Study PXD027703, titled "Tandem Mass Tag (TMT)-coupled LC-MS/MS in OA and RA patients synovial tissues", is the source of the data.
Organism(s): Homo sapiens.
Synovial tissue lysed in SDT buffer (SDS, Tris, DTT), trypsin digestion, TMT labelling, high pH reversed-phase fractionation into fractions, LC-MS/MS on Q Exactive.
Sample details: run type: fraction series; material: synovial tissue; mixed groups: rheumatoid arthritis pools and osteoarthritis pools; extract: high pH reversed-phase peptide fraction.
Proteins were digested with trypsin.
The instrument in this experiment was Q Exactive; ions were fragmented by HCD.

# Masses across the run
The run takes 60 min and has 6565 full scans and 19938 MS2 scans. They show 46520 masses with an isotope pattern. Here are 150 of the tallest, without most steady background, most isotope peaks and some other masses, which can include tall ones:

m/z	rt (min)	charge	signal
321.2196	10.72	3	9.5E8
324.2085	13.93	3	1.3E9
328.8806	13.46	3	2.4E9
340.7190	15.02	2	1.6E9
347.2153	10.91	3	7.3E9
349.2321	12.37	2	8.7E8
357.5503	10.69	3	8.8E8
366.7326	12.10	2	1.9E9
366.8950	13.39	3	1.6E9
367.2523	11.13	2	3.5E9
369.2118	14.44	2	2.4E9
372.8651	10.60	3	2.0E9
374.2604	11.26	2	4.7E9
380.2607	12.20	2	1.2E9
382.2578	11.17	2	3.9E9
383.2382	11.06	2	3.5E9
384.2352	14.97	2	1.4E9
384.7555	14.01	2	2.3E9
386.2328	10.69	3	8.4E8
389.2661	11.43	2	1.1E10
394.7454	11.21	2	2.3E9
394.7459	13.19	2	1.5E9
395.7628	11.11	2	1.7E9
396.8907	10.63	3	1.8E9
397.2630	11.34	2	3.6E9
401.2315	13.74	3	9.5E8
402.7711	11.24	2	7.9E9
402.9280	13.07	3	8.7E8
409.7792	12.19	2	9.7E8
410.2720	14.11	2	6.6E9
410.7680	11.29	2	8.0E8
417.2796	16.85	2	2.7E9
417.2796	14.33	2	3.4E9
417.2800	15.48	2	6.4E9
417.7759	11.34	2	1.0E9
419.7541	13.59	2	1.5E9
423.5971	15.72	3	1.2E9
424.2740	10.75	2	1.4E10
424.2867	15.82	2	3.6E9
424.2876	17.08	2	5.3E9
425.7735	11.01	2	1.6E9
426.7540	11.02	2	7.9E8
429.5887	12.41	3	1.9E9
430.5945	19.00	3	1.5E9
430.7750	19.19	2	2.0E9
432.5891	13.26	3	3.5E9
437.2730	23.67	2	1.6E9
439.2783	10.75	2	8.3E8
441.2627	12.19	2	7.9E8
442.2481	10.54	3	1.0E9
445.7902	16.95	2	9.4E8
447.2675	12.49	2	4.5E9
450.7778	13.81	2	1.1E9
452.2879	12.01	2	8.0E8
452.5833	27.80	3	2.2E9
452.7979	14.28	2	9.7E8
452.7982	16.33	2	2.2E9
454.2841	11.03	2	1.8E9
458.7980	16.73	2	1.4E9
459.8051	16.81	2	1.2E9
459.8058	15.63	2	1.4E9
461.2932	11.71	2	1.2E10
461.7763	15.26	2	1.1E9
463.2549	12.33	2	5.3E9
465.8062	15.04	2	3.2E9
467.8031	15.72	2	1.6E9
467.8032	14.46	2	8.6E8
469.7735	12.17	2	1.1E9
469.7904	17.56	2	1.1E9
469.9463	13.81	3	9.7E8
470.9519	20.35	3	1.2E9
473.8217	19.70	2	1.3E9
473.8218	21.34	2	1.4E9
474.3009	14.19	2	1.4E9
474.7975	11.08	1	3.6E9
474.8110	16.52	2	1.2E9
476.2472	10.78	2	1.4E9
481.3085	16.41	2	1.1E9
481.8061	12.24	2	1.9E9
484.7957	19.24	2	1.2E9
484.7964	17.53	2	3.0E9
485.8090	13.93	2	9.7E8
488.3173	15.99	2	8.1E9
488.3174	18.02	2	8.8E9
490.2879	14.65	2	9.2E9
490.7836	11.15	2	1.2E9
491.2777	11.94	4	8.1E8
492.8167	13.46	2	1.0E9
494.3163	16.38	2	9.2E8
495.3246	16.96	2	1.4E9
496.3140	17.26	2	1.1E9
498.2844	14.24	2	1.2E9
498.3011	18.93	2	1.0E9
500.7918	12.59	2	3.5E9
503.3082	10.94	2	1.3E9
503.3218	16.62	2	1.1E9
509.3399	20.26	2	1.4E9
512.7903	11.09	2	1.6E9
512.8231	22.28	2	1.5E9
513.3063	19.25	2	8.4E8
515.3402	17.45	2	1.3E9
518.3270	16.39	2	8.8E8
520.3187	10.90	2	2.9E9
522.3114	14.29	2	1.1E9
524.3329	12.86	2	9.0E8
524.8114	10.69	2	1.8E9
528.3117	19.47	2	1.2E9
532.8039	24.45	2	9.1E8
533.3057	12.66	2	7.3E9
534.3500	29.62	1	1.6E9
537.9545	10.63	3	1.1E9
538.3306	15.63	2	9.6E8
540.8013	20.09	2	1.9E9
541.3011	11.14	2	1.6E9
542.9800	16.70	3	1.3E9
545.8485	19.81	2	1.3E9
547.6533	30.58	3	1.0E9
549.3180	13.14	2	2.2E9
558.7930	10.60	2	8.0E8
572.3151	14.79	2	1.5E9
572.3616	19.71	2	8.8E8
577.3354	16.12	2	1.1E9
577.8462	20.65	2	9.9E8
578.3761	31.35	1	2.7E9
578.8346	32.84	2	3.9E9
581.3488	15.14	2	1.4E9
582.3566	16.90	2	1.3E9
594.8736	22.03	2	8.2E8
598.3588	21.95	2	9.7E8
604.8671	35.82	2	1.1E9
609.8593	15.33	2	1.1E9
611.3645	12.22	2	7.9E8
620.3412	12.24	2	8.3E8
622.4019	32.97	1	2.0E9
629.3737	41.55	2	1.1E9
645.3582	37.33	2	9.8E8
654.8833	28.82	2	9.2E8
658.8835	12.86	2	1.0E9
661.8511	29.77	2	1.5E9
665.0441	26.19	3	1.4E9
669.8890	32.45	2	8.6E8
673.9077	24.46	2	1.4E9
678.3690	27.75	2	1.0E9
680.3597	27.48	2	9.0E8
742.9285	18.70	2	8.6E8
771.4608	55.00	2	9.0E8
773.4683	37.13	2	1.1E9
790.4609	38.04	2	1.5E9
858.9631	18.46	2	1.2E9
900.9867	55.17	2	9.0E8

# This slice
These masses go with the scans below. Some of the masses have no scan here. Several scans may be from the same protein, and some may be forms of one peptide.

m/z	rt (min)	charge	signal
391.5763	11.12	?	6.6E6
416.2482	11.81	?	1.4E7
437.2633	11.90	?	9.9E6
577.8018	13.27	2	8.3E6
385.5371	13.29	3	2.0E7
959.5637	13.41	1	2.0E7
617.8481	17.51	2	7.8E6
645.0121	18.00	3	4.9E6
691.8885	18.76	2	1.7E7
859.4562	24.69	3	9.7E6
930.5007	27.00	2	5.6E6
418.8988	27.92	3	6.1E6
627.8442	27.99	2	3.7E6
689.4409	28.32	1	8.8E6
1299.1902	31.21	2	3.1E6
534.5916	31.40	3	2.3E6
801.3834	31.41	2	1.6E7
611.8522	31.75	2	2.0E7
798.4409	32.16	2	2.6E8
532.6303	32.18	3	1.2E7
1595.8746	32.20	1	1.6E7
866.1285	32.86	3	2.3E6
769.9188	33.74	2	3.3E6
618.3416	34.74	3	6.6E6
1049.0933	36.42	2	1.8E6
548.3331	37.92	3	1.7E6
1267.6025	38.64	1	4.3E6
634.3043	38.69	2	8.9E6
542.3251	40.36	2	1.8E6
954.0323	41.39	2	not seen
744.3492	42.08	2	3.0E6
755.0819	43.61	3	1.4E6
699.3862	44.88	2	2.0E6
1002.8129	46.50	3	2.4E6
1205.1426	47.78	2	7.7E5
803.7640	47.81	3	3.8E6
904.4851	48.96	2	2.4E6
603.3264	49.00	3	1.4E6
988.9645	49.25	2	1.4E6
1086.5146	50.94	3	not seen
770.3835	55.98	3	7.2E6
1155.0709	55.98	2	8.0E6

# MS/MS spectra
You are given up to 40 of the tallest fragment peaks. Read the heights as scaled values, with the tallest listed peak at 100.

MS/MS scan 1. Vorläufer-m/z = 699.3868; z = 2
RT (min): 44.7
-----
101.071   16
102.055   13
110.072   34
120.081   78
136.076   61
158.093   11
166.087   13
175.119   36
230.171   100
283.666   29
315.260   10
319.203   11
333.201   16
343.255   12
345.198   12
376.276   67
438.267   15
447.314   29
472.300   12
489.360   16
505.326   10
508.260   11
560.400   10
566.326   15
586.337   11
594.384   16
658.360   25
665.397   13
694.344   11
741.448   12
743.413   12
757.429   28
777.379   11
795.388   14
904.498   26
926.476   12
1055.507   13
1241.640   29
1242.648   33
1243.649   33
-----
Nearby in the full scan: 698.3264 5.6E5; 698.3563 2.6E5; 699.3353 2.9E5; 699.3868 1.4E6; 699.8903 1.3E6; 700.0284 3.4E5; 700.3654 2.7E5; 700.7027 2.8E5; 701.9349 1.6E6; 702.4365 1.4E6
Proposed sequence: (+229.16)-LEGEVFFATR
Posterior probability: 0.99
Source protein: Aggrecan core protein (ACAN, P16112)
Peak labels:
ion	m/z
intact tag	230.17
immonium F	120.08
y(1)	175.12
b(5)	757.43
b(6)	904.50
b(4)	658.36
immonium E	102.06
y(9)	1055.51
y(8)	926.48
b(1)	343.26
b(2)	472.30
y(1)-NH3	158.09
a(1)	315.26

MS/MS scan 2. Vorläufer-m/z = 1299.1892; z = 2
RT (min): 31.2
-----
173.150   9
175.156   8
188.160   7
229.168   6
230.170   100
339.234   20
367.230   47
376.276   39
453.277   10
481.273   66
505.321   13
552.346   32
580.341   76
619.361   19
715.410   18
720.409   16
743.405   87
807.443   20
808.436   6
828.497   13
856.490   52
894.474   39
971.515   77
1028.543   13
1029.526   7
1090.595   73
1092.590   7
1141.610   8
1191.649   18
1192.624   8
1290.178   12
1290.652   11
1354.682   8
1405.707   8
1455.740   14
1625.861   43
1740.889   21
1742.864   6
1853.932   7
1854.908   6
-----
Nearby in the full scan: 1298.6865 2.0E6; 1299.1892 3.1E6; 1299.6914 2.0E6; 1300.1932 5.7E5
Proposed sequence: (+229.16)-HNVYIN(+0.98)GITYTPVSSTNEK(+229.16) at M+1
Posterior probability: 0.90
Source protein: Alpha-2-macroglobulin (A2M, P01023)
Peak labels:
ion	m/z
intact tag	230.17
b(4)	743.41
b(6)	971.52
b(3)	580.34
y(8)	1090.60
b(2)	481.27
b(5)	856.49
b(1)	367.23
y(13)	1625.86
y(1)	376.28
y(6)	894.47
a(3)	552.35
y(14)	1740.89
a(1)	339.23
y(5)	807.44
y(3)	619.36
a(4)	715.41
y(9)	1191.65
y(4)	720.41
a(5)	828.50
b(7)	1028.54
y(2)	505.32
precursor-NH3^2	1290.18
a(2)	453.28

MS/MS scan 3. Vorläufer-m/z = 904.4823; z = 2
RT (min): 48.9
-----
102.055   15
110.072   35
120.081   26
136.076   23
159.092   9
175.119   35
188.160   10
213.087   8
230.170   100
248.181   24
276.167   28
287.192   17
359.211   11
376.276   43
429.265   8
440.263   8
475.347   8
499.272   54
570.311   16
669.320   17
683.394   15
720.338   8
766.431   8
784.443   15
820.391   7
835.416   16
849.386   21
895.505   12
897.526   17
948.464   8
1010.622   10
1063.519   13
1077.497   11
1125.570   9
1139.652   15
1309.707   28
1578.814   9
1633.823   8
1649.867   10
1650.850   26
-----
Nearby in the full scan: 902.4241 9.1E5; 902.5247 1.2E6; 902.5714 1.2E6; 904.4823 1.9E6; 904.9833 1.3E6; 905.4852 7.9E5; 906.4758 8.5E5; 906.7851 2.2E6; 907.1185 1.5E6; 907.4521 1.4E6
Proposed sequence: (+229.16)-GPDALTLLEYTETR
Posterior probability: 0.90
Source protein: CDK5 regulatory subunit-associated protein 3 (CDK5RAP3, Q96JB5)
Peak labels:
ion	m/z
intact tag	230.17
b(3)	499.27
y(1)	175.12
y(11)	1309.71
y(2)	276.17
immonium Y	136.08
b(1)	287.19
b(7)	897.53
y(5)	669.32
b(4)	570.31
b(6)	784.44
b(9)	1139.65
b(5)	683.39
immonium E	102.06
y(9)	1125.57
b(6)-H2O	766.43
internal PD	213.09

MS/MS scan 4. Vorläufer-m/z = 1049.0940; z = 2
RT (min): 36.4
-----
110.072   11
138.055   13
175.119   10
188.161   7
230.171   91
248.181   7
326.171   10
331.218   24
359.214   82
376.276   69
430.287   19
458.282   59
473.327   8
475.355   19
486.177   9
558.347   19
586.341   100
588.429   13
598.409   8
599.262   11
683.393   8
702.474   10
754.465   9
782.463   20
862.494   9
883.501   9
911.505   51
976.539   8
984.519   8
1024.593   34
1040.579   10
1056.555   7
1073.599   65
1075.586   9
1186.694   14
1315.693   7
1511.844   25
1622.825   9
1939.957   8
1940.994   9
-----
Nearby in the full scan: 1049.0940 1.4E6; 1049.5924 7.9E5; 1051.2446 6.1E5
Proposed sequence: (+229.16)-EVQPVELPNC(+57.02)NLVK(+229.16)
Posterior probability: 0.99
Source protein: Serum paraoxonase/arylesterase 1 (PON1, P27169)
Peak labels:
ion	m/z
b(3)	586.34
intact tag	230.17
b(1)	359.21
y(1)	376.28
y(7)	1073.60
b(2)	458.28
b(6)	911.51
b(7)	1024.59
y(11)	1511.84
a(1)	331.22
b(5)	782.46
a(3)	558.35
a(2)	430.29
y(3)	588.43
internal PNC(+57.02)NL	599.26
internal PVE	326.17
precursor-NH3^2	1040.58
y(4)	702.47
internal PNC(+57.02)N	486.18
a(5)	754.47
y(6)	976.54
b(4)	683.39

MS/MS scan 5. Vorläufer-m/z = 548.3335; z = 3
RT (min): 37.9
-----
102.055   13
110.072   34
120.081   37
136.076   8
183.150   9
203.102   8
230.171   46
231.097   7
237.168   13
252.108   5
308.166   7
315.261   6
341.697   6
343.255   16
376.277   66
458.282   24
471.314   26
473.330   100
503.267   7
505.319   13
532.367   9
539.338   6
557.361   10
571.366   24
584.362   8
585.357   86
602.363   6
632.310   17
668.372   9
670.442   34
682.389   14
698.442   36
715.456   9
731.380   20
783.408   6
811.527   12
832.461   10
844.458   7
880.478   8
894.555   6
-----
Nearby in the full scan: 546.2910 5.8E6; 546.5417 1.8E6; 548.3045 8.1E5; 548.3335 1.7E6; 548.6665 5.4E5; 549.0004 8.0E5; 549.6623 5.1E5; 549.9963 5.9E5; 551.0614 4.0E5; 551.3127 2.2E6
Proposed sequence: (+229.16)-IQNILTEEPK(+229.16)
Posterior probability: 0.99
Source protein: Serum paraoxonase/arylesterase 1 (PON1, P27169)
Peak labels:
ion	m/z
y(2)	473.33
b(3)	585.36
y(1)	376.28
intact tag	230.17
b(4)	698.44
a(4)	670.44
b(2)	471.31
b(1)	343.26
y(2)^2	237.17
immonium E	102.06
b(5)	811.53
y(5)	832.46
a(3)	557.36
y(3)-H2O	584.36
internal TE-CO	203.10
internal TE	231.10
a(1)	315.26
b(6)-H2O	894.56

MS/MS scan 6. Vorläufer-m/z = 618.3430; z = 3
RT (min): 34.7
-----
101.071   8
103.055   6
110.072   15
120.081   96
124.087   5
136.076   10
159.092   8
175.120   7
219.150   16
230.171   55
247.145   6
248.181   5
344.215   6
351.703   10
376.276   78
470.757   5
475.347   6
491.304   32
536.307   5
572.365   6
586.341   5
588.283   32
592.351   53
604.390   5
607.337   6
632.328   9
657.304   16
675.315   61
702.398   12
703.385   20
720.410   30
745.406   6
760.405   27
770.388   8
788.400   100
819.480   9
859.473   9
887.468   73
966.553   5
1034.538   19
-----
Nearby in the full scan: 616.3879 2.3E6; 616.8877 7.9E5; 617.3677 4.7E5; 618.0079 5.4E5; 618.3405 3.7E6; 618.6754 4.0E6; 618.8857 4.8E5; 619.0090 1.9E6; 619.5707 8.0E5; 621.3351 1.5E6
Proposed sequence: (+229.16)-NEDSLVFVQTDK(+229.16)
Posterior probability: 0.99
Source protein: Alpha-2-macroglobulin (A2M, P01023)
Peak labels:
ion	m/z
b(5)	788.40
immonium F	120.08
y(1)	376.28
b(6)	887.47
b(4)	675.32
intact tag	230.17
y(3)	592.35
b(3)	588.28
y(2)	491.30
y(4)	720.41
a(5)	760.41
y(4)-NH3	703.39
b(7)	1034.54
b(4)-H2O	657.30
internal VF-CO	219.15
y(4)-H2O	702.40
y(4)-H2O^2	351.70
y(5)	819.48
a(6)	859.47
b(5)-H2O	770.39
immonium Q	101.07
internal VF	247.15
b(1)	344.22
y(6)	966.55

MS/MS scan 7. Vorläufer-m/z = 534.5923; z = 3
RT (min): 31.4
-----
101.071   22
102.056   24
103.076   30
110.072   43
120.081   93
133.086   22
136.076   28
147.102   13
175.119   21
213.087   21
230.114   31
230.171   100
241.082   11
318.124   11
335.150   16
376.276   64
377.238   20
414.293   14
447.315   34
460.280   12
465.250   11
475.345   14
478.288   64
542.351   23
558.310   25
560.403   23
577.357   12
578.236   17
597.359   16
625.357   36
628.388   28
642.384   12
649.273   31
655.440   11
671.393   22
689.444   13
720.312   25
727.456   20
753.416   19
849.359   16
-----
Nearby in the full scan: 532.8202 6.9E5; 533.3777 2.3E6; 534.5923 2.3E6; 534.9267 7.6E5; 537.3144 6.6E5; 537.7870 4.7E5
Proposed sequence: (+229.16)-FTFQEAANEC(+57.02)R
Posterior probability: 0.99
Source protein: Aggrecan core protein (ACAN, P16112)
Peak labels:
ion	m/z
intact tag	230.17
immonium F	120.08
b(2)	478.29
b(3)	625.36
y(5)	649.27
y(6)	720.31
immonium E	102.06
immonium Q	101.07
y(1)	175.12
b(1)	377.24
b(4)	753.42
y(4)	578.24
y(2)	335.15
a(3)	597.36
y(7)	849.36
b(2)-H2O	460.28
y(2)-NH3	318.12

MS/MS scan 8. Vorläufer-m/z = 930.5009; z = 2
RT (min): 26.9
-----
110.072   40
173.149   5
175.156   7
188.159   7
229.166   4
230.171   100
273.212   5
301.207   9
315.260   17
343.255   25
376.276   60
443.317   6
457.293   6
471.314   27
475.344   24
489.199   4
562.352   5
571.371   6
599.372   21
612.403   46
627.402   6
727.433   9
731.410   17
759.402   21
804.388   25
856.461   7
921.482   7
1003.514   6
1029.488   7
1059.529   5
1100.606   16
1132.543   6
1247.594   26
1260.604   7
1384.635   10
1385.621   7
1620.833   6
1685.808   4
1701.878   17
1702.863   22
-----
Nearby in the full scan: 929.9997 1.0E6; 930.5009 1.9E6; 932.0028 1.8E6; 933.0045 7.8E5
Proposed sequence: no reliable match

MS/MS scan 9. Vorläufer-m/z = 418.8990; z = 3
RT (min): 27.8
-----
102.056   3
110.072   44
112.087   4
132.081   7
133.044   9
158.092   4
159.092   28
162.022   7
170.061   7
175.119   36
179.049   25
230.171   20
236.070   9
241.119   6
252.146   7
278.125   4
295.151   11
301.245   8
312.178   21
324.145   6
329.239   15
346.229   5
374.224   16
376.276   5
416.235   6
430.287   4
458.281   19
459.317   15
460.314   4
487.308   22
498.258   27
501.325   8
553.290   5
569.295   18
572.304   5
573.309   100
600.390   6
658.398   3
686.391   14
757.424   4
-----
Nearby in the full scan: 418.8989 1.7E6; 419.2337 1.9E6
Proposed sequence: (+229.16)-VEDLAWHR
Posterior probability: 0.99
Source protein: LIM and cysteine-rich domains protein 1 (LMCD1, Q9NZU5)
Peak labels:
ion	m/z
b(3)	573.31
immonium H	110.07
y(1)	175.12
immonium W	159.09
y(3)	498.26
y(2)	312.18
intact tag	230.17
b(2)	458.28
y(4)	569.30
b(1)	329.24
b(4)	686.39
y(2)-NH3	295.15
a(1)	301.25
internal WH	324.15
y(3)-NH3^2	241.12
a(2)	430.29
b(5)	757.42
y(1)-NH3	158.09
immonium R-NH3	112.09
a(4)	658.40
immonium E	102.06

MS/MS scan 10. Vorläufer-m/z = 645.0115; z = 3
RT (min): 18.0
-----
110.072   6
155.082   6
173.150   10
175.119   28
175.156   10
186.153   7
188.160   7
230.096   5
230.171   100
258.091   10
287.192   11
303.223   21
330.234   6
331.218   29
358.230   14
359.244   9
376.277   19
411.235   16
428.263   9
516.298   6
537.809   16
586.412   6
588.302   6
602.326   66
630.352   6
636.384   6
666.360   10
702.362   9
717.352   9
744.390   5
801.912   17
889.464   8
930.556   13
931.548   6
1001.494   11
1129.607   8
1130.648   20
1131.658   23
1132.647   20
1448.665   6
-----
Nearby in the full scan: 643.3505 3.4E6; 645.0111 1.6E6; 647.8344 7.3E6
Proposed sequence: (+229.16)-TPC(+57.02)VGDK(+229.16)DSSPGVR
Posterior probability: 0.99
Source protein: Aggrecan core protein (ACAN, P16112)
Peak labels:
ion	m/z
intact tag	230.17
y(6)	602.33
b(1)	331.22
y(1)	175.12
a(1)	303.22
b(11)^2	801.91
y(4)-NH3	411.24
y(8)^2	537.81
b(8)^2	666.36
y(7)	717.35
b(3)	588.30
b(5)	744.39

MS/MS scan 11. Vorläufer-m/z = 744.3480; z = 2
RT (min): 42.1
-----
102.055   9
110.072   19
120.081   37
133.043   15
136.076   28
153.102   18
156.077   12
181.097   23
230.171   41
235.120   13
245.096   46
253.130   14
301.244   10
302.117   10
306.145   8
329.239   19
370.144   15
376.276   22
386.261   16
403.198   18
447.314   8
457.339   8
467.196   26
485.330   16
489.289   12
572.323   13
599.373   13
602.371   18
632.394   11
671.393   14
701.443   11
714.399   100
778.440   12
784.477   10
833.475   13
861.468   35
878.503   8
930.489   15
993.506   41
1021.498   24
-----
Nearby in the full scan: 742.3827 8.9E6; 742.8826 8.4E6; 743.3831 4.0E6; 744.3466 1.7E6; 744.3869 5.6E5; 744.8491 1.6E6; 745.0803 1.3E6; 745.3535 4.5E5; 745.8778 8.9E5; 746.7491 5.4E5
Proposed sequence: (+229.16)-VGVNDFC(+57.02)PM(+15.99)GF
Posterior probability: 0.90
Also possible: (+229.16)-VGVNDFC(+57.02)P(+15.99)MGF (confidence 0.10)
Source protein: Biglycan (BGN, P21810)
Peak labels, taking the likeliest candidate:
ion	m/z
b(5)	714.40
intact tag	230.17
a(7)	993.51
immonium F	120.08
b(6)	861.47
y(4)	467.20
b(7)	1021.50
b(1)	329.24
y(4)-CH4SO	403.20
b(2)	386.26
b(3)	485.33
immonium C(cam)	133.04
y(3)	370.14
b(4)	599.37
a(6)	833.48
internal PM(+15.99)G	302.12
a(1)	301.24
y(3)-CH4SO	306.15
a(3)	457.34

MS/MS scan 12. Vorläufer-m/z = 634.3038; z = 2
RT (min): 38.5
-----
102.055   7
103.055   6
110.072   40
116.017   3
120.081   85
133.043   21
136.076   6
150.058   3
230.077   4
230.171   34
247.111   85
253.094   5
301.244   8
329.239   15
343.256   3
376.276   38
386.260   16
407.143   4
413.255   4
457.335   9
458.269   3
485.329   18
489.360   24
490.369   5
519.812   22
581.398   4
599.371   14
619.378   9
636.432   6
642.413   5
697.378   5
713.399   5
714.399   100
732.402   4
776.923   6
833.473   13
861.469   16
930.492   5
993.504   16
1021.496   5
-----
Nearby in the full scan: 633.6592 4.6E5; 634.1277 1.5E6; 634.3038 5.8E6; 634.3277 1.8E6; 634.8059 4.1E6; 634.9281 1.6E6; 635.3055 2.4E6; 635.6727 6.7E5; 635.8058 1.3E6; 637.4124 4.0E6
Against scan 11, the neutral mass is about 220.09 Da lighter. Recurring here: scan 11's b(1), b(2), b(3), b(4), b(5), b(6) and b(7). Shifted by that mass: scan 11's y(3) to 150.06 (y(1) here), y(4) to 247.11 (y(2) here).
Proposed sequence: (+229.16)-VGVNDFC(+57.02)PM
Posterior probability: 0.99
Source protein: Biglycan (BGN, P21810)
Peak labels:
ion	m/z
b(5)	714.40
immonium F	120.08
y(2)	247.11
intact tag	230.17
immonium C(cam)	133.04
b(3)	485.33
a(7)	993.50
b(2)	386.26
b(6)	861.47
b(1)	329.24
b(4)	599.37
a(6)	833.47
a(3)	457.34
a(1)	301.24
b(7)	1021.50
b(5)-NH3	697.38
internal ND	230.08
y(3)	407.14
y(1)	150.06

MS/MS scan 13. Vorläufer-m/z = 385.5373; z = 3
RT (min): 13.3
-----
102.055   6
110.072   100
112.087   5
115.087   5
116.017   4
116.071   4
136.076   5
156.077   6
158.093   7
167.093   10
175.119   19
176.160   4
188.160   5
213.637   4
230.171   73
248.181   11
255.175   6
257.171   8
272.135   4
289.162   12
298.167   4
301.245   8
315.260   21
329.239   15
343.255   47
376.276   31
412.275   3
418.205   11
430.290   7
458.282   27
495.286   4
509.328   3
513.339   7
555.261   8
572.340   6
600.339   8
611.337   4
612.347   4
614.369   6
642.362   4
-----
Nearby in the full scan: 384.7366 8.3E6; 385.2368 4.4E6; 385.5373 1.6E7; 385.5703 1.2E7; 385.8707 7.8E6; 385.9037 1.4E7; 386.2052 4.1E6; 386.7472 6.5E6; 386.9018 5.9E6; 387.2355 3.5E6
Proposed sequence: (+229.16)-LPC(+57.02)HENR
Posterior probability: 0.99
Source protein: Isoform C of Fibulin-1 (FBLN1, P23142-4)
Peak labels:
ion	m/z
immonium H	110.07
intact tag	230.17
b(1)	343.26
a(1)	315.26
y(1)	175.12
y(2)	289.16
y(3)	418.21
y(4)	555.26
b(3)	600.34
y(1)-NH3	158.09
a(3)	572.34
immonium E	102.06
immonium R-NH3	112.09
y(2)-NH3	272.14

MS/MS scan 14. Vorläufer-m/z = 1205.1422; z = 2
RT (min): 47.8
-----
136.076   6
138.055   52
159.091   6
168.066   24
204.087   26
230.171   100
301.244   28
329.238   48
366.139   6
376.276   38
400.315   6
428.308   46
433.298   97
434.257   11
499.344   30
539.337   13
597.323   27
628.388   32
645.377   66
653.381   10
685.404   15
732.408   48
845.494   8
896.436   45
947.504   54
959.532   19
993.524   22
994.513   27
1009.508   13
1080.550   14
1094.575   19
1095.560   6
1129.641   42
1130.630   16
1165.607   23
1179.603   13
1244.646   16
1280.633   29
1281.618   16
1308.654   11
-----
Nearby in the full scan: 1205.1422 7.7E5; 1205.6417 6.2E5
Proposed sequence: (+229.16)-VVAEGFDFAN(+0.98)GINISPDGK(+229.16)
Posterior probability: 0.99
Source protein: Serum paraoxonase/arylesterase 1 (PON1, P27169)
Peak labels:
ion	m/z
intact tag	230.17
y(2)	433.30
y(4)	645.38
b(7)	947.50
y(5)	732.41
b(1)	329.24
b(2)	428.31
y(9)	1129.64
y(1)	376.28
b(4)	628.39
b(3)	499.34
b(10)	1280.63
a(1)	301.24
b(9)	1165.61
y(7)	959.53
b(8)	1094.58
b(5)	685.40
y(6)	845.49
a(2)	400.32

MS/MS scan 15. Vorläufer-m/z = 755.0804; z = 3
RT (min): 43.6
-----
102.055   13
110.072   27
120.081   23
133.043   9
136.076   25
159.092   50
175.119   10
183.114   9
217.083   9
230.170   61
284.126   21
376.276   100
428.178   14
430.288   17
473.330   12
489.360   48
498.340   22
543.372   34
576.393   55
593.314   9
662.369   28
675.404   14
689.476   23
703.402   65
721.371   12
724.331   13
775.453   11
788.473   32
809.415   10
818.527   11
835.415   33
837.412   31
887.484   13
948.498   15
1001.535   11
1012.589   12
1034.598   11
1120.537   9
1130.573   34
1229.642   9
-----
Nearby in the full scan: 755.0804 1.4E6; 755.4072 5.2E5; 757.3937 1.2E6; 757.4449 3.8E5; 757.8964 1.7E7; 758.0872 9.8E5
Proposed sequence: (+229.16)-SLLC(+57.02)PSGGEVSEELSLK(+229.16)
Posterior probability: 0.99
Source protein: Alpha-2-macroglobulin (A2M, P01023)
Peak labels:
ion	m/z
y(1)	376.28
b(4)	703.40
intact tag	230.17
y(3)	576.39
y(2)	489.36
b(3)	543.37
b(9)	1130.57
y(4)	689.48
b(2)	430.29
a(4)	675.40
internal PSGGE	428.18
b(6)	887.48
immonium E	102.06
y(7)	1034.60
b(8)	1001.54
y(5)	818.53
immonium C(cam)	133.04
internal SE	217.08
b(10)	1229.64

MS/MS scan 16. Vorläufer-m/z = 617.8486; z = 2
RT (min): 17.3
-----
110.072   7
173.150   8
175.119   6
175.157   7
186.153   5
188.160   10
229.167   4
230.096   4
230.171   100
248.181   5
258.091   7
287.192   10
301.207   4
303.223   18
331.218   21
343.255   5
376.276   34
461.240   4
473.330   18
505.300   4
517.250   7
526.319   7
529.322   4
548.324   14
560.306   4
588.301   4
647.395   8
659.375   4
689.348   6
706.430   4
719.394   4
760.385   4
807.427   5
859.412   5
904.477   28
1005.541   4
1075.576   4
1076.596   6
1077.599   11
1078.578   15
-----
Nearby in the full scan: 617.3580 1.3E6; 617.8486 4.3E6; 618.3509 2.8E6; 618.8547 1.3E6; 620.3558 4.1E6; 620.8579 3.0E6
Proposed sequence: (+229.16)-TPC(+57.02)VGDK(+229.16)
Posterior probability: 0.95
Source protein: Aggrecan core protein (ACAN, P16112)
Peak labels:
ion	m/z
intact tag	230.17
y(1)	376.28
y(6)	904.48
b(1)	331.22
a(1)	303.22
y(3)	548.32
y(4)	647.40
b(6)	859.41
y(5)	807.43
b(3)	588.30
a(3)	560.31

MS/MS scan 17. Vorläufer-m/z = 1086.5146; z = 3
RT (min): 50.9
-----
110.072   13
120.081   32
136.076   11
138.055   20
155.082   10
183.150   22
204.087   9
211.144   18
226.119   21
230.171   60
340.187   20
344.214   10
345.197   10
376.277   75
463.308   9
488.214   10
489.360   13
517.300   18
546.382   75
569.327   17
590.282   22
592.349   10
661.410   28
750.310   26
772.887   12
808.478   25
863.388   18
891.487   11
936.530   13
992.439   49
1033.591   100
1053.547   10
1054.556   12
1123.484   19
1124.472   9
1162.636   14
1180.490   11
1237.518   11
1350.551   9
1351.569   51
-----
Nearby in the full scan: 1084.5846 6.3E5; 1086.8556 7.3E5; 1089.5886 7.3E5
Proposed sequence: (+229.16)-N(+0.98)MNC(+57.02)IEMGGNPLENSGFEPGAFDGLK(+229.16)
Posterior probability: 0.55
Also possible: (+229.16)-NMN(+0.98)C(+57.02)IEMGGNPLENSGFEPGAFDGLK(+229.16) (confidence 0.45)
Source protein: Biglycan (BGN, P21810)
Peak labels, taking the likeliest candidate:
ion	m/z
y(8)	1033.59
y(3)	546.38
y(1)	376.28
intact tag	230.17
b(10)	1351.57
b(6)	992.44
immonium F	120.08
y(4)	661.41
b(4)	750.31
y(5)	808.48
b(3)	590.28
internal PL-CO	183.15
internal PGA	226.12
internal PLE	340.19
b(7)	1123.48
y(8)^2	517.30
internal PL	211.14
b(5)	863.39
y(9)	1162.64
y(7)	936.53
y(2)	489.36
b(8)	1180.49
b(9)	1237.52
internal PG	155.08
b(1)	345.20
internal PGAFD	488.21

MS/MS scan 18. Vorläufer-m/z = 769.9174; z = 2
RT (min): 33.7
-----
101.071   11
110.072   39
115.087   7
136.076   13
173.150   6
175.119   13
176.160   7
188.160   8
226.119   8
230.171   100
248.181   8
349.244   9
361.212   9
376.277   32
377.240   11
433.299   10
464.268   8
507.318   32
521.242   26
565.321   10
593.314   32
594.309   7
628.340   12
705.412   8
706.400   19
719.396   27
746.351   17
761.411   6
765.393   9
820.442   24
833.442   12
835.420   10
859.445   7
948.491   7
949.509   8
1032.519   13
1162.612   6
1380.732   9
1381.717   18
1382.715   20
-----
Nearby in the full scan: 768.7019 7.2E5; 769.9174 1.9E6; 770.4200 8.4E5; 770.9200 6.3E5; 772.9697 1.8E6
Proposed sequence: (+229.16)-FSEINPDMK(+229.16)
Posterior probability: 0.99
Source protein: Adhesion G protein-coupled receptor E5 (ADGRE5, P48960)
Peak labels:
ion	m/z
intact tag	230.17
y(2)	507.32
b(3)	593.31
y(1)	376.28
y(4)	719.40
b(5)	820.44
b(4)	706.40
b(7)	1032.52
y(5)	833.44
b(1)	377.24
a(3)	565.32
a(1)	349.24
b(2)	464.27
precursor-NH3^2	761.41

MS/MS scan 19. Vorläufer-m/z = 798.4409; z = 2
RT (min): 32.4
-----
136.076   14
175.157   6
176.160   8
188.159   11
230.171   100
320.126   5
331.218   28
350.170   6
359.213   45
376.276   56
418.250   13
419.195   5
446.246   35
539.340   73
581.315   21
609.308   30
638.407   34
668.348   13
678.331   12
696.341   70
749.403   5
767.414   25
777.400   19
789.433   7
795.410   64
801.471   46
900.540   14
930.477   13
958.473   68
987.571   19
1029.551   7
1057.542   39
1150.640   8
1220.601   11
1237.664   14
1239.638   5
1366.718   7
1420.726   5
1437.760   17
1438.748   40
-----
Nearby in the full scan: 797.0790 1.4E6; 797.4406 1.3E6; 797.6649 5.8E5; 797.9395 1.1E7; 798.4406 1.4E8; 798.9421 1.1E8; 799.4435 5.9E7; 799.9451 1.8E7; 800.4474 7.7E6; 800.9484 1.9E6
Proposed sequence: (+229.16)-ESYSVYVYK(+229.16)
Posterior probability: 0.99
Source protein: Histone H2B type 1-K (H2BC12, O60814) (or a close relative)
Peak labels:
ion	m/z
intact tag	230.17
y(2)	539.34
b(4)	696.34
b(6)	958.47
b(5)	795.41
y(1)	376.28
y(4)	801.47
b(1)	359.21
b(7)	1057.54
b(2)	446.25
y(3)	638.41
b(3)	609.31
a(1)	331.22
a(5)	767.41
a(3)	581.32
y(6)	987.57
b(5)-H2O	777.40
immonium Y	136.08
y(5)	900.54
y(8)	1237.66
a(4)	668.35
a(6)	930.48
a(2)	418.25
b(4)-H2O	678.33
b(8)	1220.60
y(7)	1150.64
precursor-H2O^2	789.43
a(7)	1029.55
internal YSV	350.17

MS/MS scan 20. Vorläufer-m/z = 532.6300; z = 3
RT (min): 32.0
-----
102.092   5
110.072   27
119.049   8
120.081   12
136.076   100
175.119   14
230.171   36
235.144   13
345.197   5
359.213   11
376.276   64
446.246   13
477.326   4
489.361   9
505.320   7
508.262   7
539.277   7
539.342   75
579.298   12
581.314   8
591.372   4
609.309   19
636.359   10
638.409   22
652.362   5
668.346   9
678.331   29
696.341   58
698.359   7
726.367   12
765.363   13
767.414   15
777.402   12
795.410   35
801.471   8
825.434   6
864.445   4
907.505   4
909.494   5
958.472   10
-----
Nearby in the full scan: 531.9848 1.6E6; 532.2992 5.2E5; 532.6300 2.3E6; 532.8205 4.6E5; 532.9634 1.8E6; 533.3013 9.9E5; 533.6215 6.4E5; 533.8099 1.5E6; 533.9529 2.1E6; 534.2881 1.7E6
The same neutral mass as scan 19, in a different charge state and at about the same time. Shared peaks include scan 19's b(3), b(4), b(5), b(6), y(1), y(2), y(3) and y(4).
Proposed sequence: (+229.16)-ESYSVYVYK(+229.16)
Posterior probability: 0.99
Source protein: Histone H2B type 1-K (H2BC12, O60814) (or a close relative)
Peak labels:
ion	m/z
immonium Y	136.08
y(2)	539.34
y(1)	376.28
b(4)	696.34
intact tag	230.17
b(5)	795.41
b(4)-H2O	678.33
y(3)	638.41
b(3)	609.31
a(5)	767.41
b(2)	446.25
b(5)-H2O	777.40
b(1)	359.21
b(6)	958.47
a(4)	668.35
a(3)	581.31
y(4)	801.47

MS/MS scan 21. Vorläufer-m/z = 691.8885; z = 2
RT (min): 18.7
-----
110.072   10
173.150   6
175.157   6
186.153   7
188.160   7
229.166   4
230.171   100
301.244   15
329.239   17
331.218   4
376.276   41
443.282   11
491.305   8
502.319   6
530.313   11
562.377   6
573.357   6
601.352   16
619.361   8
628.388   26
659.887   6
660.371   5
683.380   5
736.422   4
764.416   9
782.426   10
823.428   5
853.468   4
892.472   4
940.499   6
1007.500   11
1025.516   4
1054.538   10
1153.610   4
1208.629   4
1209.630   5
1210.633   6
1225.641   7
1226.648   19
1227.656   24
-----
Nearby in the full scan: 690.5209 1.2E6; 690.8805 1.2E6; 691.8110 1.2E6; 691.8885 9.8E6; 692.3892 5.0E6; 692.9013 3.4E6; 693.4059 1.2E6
Proposed sequence: (+229.16)-VNSAYQDK(+229.16)
Posterior probability: 0.99
Source protein: Aggrecan core protein (ACAN, P16112)
Peak labels:
ion	m/z
intact tag	230.17
y(1)	376.28
b(1)	329.24
b(4)	601.35
a(1)	301.24
b(7)	1007.50
b(3)	530.31
b(2)	443.28
y(7)	1054.54
y(4)	782.43
b(5)	764.42
y(3)	619.36
y(2)	491.31
a(4)	573.36
y(6)	940.50
a(3)	502.32
precursor-NH3^2	683.38
y(5)	853.47
b(6)	892.47
a(5)	736.42

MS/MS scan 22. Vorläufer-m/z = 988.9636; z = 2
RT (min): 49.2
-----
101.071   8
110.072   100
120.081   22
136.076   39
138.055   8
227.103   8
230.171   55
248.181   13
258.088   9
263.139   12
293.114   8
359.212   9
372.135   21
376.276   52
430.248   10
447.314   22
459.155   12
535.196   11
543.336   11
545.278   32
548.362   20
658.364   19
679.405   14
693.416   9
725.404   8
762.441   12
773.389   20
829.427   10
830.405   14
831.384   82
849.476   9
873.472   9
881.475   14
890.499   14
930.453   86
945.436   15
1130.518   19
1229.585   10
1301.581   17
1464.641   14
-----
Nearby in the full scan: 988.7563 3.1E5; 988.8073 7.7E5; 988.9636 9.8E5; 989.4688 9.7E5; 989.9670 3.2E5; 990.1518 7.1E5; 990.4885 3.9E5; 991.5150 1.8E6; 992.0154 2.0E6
Proposed sequence: (+229.16)-GEWNDVPC(+57.02)NYHLPF
Posterior probability: 0.65
Also possible: none of these (confidence 0.35)
Source protein: Aggrecan core protein (ACAN, P16112), if the peptide is right
Peak labels:
ion	m/z
immonium H	110.07
b(6)	930.45
b(5)	831.38
intact tag	230.17
immonium Y	136.08
immonium F	120.08
internal PC(+57.02)N	372.14
b(9)	1301.58
b(10)	1464.64
y(2)	263.14
internal PC(+57.02)NY	535.20
internal PC(+57.02)	258.09

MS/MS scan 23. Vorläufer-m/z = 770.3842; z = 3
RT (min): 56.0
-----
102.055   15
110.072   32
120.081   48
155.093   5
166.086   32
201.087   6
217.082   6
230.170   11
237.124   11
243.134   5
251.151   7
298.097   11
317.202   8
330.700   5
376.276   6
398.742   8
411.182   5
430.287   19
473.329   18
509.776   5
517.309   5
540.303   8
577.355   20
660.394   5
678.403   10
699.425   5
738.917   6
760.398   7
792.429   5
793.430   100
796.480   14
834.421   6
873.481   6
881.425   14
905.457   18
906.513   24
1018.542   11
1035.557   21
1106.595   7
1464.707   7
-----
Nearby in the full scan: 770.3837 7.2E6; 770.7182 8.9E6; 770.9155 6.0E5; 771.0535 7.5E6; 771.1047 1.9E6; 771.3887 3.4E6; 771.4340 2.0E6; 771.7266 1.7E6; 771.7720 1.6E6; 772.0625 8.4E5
Proposed sequence: (+229.16)-SLFTDLEAENDVLHC(+57.02)VAF
Posterior probability: 0.99
Source protein: Alpha-2-macroglobulin (A2M, P01023)
Peak labels:
ion	m/z
b(5)	793.43
immonium F	120.08
y(1)	166.09
immonium H	110.07
b(6)	906.51
b(7)	1035.56
b(3)	577.36
b(2)	430.29
immonium E	102.06
internal HC(+57.02)	298.10
intact tag	230.17
y(2)	237.12
b(4)	678.40
b(1)	317.20
internal LH	251.15
b(8)	1106.60
b(11)	1464.71
internal EA	201.09
internal TD	217.08
internal LHC(+57.02)	411.18
internal LE	243.13
b(4)-H2O	660.39

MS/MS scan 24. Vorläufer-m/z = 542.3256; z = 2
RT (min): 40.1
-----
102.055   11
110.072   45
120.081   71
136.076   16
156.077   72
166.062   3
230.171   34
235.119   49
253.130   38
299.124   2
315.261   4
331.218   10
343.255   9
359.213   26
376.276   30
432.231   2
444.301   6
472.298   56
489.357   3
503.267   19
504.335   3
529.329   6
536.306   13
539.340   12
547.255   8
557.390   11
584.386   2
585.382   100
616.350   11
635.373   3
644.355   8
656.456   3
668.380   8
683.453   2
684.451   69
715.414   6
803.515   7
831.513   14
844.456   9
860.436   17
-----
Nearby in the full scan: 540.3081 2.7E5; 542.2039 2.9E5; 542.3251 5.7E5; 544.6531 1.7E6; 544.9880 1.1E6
Proposed sequence: (+229.16)-ELIVFPH
Posterior probability: 0.98
Source protein: Nesprin-3 (SYNE3, Q6ZMZ3)
Peak labels:
ion	m/z
b(3)	585.38
y(1)	156.08
immonium F	120.08
b(4)	684.45
b(2)	472.30
y(2)-H2O	235.12
immonium H	110.07
y(2)	253.13
intact tag	230.17
b(1)	359.21
b(5)	831.51
a(3)	557.39
immonium E	102.06
a(1)	331.22
a(2)	444.30
a(4)	656.46

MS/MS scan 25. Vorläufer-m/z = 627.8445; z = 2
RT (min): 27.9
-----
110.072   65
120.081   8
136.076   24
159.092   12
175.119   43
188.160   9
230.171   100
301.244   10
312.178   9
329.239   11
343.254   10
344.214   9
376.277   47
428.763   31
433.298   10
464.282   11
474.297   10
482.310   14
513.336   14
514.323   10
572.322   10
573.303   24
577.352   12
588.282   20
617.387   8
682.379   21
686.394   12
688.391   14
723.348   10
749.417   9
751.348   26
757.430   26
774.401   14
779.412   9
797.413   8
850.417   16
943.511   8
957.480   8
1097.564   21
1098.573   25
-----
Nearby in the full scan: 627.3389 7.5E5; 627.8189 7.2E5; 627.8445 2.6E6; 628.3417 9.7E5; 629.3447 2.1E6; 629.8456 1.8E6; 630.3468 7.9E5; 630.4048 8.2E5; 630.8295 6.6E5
Same neutral mass as scan 9, at another charge and at about the same time. The peaks in common include that scan's b(1), b(3), b(4), b(5), y(1) and y(2).
Proposed sequence: (+229.16)-VEDLAWHR
Posterior probability: 0.99
Source protein: LIM and cysteine-rich domains protein 1 (LMCD1, Q9NZU5)
Peak labels:
ion	m/z
intact tag	230.17
immonium H	110.07
y(1)	175.12
b(5)	757.43
b(3)	573.30
y(5)	682.38
b(4)	686.39
immonium W	159.09
b(1)	329.24
a(1)	301.24
y(2)	312.18
y(6)	797.41
b(6)	943.51

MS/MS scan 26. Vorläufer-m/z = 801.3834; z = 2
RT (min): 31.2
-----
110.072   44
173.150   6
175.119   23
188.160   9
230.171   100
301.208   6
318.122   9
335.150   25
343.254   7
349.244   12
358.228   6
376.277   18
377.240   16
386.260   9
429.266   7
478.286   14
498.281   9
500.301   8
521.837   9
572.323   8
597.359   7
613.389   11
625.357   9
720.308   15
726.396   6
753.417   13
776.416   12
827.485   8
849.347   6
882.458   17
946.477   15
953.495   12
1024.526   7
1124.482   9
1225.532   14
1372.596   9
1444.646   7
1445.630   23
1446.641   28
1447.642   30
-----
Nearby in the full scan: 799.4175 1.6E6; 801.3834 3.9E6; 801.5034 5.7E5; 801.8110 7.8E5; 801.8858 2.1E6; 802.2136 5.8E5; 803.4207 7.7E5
Same neutral mass as scan 7, at another charge and at about the same time. The peaks in common include scan 7's b(1), b(2), b(3), b(4), y(1), y(2), y(6) and y(7).
Proposed sequence: (+229.16)-FTFQEAANEC(+57.02)R
Posterior probability: 0.99
Source protein: Aggrecan core protein (ACAN, P16112)
Peak labels:
ion	m/z
intact tag	230.17
y(2)	335.15
y(1)	175.12
b(5)	882.46
b(1)	377.24
y(6)	720.31
b(2)	478.29
y(10)	1225.53
b(4)	753.42
b(6)	953.50
a(1)	349.24
y(9)	1124.48
y(2)-NH3	318.12
b(3)	625.36
b(7)	1024.53
a(3)	597.36
y(7)	849.35

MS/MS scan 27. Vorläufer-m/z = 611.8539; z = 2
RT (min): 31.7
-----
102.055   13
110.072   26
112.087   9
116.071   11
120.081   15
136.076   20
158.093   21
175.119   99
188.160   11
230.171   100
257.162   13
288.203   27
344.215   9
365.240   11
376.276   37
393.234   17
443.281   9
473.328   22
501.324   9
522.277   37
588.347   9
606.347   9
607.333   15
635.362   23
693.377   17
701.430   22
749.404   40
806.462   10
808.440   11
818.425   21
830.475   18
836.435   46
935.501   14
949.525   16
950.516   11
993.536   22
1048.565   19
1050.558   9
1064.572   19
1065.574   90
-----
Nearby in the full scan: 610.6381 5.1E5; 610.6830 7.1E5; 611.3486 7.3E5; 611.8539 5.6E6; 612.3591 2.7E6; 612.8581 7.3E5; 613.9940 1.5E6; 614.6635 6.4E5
Proposed sequence: (+229.16)-YEINSLVR
Posterior probability: 0.99
Source protein: Aggrecan core protein (ACAN, P16112)
Peak labels:
ion	m/z
intact tag	230.17
y(1)	175.12
b(5)	836.44
b(4)	749.40
b(2)	522.28
b(3)	635.36
y(6)	701.43
b(5)-H2O	818.43
y(1)-NH3	158.09
immonium Y	136.08
y(7)	830.48
b(1)	393.23
b(6)	949.53
y(2)-NH3	257.16
immonium E	102.06
a(1)	365.24
a(5)	808.44
immonium R-NH3	112.09
y(5)	588.35

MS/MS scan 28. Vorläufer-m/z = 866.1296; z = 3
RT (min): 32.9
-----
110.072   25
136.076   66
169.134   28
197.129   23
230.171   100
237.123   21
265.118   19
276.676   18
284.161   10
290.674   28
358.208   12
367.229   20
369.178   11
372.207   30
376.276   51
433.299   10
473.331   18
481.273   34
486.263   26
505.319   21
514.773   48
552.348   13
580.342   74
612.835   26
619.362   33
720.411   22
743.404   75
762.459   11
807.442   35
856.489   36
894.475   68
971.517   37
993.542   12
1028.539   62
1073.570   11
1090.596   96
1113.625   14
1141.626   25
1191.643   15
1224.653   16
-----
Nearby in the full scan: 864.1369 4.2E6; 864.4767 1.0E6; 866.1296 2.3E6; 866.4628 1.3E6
Proposed sequence: (+229.16)-HNVYIN(+0.98)GITYTPVSSTNEK(+229.16)
Posterior probability: 0.99
Source protein: Alpha-2-macroglobulin (A2M, P01023)
Peak labels:
ion	m/z
intact tag	230.17
y(8)	1090.60
b(4)	743.40
b(3)	580.34
y(6)	894.48
immonium Y	136.08
b(7)	1028.54
y(1)	376.28
b(7)^2	514.77
b(6)	971.52
b(5)	856.49
y(5)	807.44
b(2)	481.27
y(3)	619.36
b(4)^2	372.21
b(3)^2	290.67
internal PV-CO	169.13
b(6)^2	486.26
b(9)-H2O^2	612.84
immonium H	110.07
b(8)	1141.63
internal PV	197.13
y(4)	720.41
internal TY-CO	237.12
y(2)	505.32
b(1)	367.23
internal TY	265.12
b(9)-H2O	1224.65
y(9)	1191.64
a(8)	1113.63
a(3)	552.35
y(7)	993.54
y(8)-NH3	1073.57
internal PVS	284.16

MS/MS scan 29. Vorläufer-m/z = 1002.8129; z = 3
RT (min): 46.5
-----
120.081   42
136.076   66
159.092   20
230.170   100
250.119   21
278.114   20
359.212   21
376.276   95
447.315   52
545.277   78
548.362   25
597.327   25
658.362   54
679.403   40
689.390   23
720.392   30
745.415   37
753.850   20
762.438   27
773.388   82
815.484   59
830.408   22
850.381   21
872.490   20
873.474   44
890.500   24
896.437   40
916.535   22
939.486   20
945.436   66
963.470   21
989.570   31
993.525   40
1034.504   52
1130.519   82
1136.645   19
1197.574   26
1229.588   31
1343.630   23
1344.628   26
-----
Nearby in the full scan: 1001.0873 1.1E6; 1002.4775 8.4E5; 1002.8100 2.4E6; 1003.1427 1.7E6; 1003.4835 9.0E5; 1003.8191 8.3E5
Proposed sequence: (+229.16)-VYDYYETDEFAIAEYNAPC(+57.02)SK(+229.16)
Posterior probability: 0.55
Also possible: (+229.16)-EM(+15.99)GFGHYEEEESC(+57.02)WEK(+229.16)QK(+229.16) (confidence 0.05); none of these (confidence 0.40)
Source protein: Alpha-2-macroglobulin (A2M, P01023), if the peptide is right
Peak labels, taking the likeliest candidate:
ion	m/z
intact tag	230.17
y(1)	376.28
immonium Y	136.08
immonium F	120.08
y(4)	720.39
y(8)	1197.57
Further peaks fit a co-eluting peptide: (+229.16)-TTEEC(+57.02)LAYFGVSETTGLTPDQVK(+229.16)/3 at m/z 1002.19, with y(5) 815.48, b(5) 850.38, y(6) 916.54, b(6) 963.47, b(7) 1034.50, b(9) 1344.63

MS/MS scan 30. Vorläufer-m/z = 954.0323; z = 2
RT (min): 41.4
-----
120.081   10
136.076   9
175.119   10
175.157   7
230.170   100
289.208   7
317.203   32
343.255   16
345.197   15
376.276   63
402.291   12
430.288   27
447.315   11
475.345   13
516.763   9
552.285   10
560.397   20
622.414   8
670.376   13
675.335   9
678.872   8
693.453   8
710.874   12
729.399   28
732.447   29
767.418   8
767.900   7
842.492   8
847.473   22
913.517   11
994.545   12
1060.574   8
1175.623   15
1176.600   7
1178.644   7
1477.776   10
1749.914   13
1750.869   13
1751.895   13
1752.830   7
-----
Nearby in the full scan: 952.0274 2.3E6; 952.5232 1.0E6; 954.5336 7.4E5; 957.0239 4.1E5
Proposed sequence: (+229.16)-SLPSDLAFN(+0.98)GDLAK(+229.16)
Posterior probability: 0.99
Source protein: 182 kDa tankyrase-1-binding protein (TNKS1BP1, Q9C0C2)
Peak labels:
ion	m/z
intact tag	230.17
y(1)	376.28
b(1)	317.20
y(5)	732.45
b(5)	729.40
b(2)	430.29
y(6)	847.47
y(3)	560.40
b(9)	1175.62
a(2)	402.29
y(7)	994.55
b(7)	913.52
y(2)	447.32
immonium F	120.08
y(12)	1477.78
b(6)	842.49
b(8)	1060.57
a(1)	289.21

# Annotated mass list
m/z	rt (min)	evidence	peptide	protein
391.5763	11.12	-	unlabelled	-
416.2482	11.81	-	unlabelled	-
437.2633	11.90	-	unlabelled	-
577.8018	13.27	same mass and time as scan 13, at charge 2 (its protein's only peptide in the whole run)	(+229.16)-LPC(+57.02)HENR	FBLN1 (rests on one peptide)
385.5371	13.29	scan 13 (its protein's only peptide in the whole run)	(+229.16)-LPC(+57.02)HENR	FBLN1 (rests on one peptide)
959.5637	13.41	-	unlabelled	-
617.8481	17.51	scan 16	(+229.16)-TPC(+57.02)VGDK(+229.16)	ACAN
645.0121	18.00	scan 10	(+229.16)-TPC(+57.02)VGDK(+229.16)DSSPGVR	ACAN
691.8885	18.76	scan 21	(+229.16)-VNSAYQDK(+229.16)	ACAN
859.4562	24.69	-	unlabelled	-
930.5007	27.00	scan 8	unlabelled	-
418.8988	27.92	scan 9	(+229.16)-VEDLAWHR	LMCD1
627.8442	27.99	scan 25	(+229.16)-VEDLAWHR	LMCD1
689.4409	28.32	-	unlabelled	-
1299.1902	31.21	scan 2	(+229.16)-HNVYIN(+0.98)GITYTPVSSTNEK(+229.16) at M+1	A2M
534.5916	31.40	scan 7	(+229.16)-FTFQEAANEC(+57.02)R	ACAN
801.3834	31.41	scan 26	(+229.16)-FTFQEAANEC(+57.02)R	ACAN
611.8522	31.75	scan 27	(+229.16)-YEINSLVR	ACAN
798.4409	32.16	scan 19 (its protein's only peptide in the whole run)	(+229.16)-ESYSVYVYK(+229.16)	H2BC12 (or a close relative) (rests on one peptide)
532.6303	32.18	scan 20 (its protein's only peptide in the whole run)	(+229.16)-ESYSVYVYK(+229.16)	H2BC12 (or a close relative) (rests on one peptide)
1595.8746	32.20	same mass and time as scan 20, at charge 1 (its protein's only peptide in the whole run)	(+229.16)-ESYSVYVYK(+229.16)	H2BC12 (or a close relative) (rests on one peptide)
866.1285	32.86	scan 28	(+229.16)-HNVYIN(+0.98)GITYTPVSSTNEK(+229.16)	A2M
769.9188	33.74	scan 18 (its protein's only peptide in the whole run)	(+229.16)-FSEINPDMK(+229.16)	ADGRE5 (rests on one peptide)
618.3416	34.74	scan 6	(+229.16)-NEDSLVFVQTDK(+229.16)	A2M
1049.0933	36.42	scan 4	(+229.16)-EVQPVELPNC(+57.02)NLVK(+229.16)	PON1
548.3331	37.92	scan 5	(+229.16)-IQNILTEEPK(+229.16)	PON1
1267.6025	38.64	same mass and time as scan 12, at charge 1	(+229.16)-VGVNDFC(+57.02)PM	BGN
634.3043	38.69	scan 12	(+229.16)-VGVNDFC(+57.02)PM	BGN
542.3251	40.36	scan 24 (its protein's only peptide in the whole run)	(+229.16)-ELIVFPH	SYNE3 (rests on one peptide)
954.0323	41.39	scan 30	(+229.16)-SLPSDLAFN(+0.98)GDLAK(+229.16)	TNKS1BP1
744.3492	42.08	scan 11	(+229.16)-VGVNDFC(+57.02)PM(+15.99)GF (site uncertain)	BGN
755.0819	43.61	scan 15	(+229.16)-SLLC(+57.02)PSGGEVSEELSLK(+229.16)	A2M
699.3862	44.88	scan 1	(+229.16)-LEGEVFFATR	ACAN
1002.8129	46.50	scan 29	(+229.16)-VYDYYETDEFAIAEYNAPC(+57.02)SK(+229.16) (uncertain)	A2M, if the peptide is right
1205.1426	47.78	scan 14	(+229.16)-VVAEGFDFAN(+0.98)GINISPDGK(+229.16)	PON1
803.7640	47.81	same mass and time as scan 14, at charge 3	(+229.16)-VVAEGFDFAN(+0.98)GINISPDGK(+229.16)	PON1
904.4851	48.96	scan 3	(+229.16)-GPDALTLLEYTETR	CDK5RAP3
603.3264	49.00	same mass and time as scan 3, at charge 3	(+229.16)-GPDALTLLEYTETR	CDK5RAP3
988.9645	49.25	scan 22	(+229.16)-GEWNDVPC(+57.02)NYHLPF (uncertain)	ACAN, if the peptide is right
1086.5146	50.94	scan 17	(+229.16)-N(+0.98)MNC(+57.02)IEMGGNPLENSGFEPGAFDGLK(+229.16) (site uncertain)	BGN
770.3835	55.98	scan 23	(+229.16)-SLFTDLEAENDVLHC(+57.02)VAF	A2M
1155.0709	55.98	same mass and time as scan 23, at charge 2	(+229.16)-SLFTDLEAENDVLHC(+57.02)VAF	A2M

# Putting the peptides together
- Scans 1, 7, 10, 16, 21, 26 and 27: 6 peptides of Aggrecan core protein (ACAN, P16112). These scans cover residues 96-103, 264-274, 543-556, 576-585 and 2466-2473 of its 2530 residues. Scan 22 may belong here too.
- Scans 2, 6, 15, 23 and 28: 4 peptides of Alpha-2-macroglobulin (A2M, P01023). These scans cover residues 72-89, 124-135, 646-664 and 918-934 of its 1474 residues. Scan 29 may belong here too.
- Scans 4, 5 and 14: 3 peptides of Serum paraoxonase/arylesterase 1 (PON1, P27169). These scans cover residues 33-46, 215-233 and 307-316 of its 355 residues.
- Scans 11, 12 and 17: 3 peptides of Biglycan (BGN, P21810). These scans cover residues 184-209 and 315-325 of its 368 residues.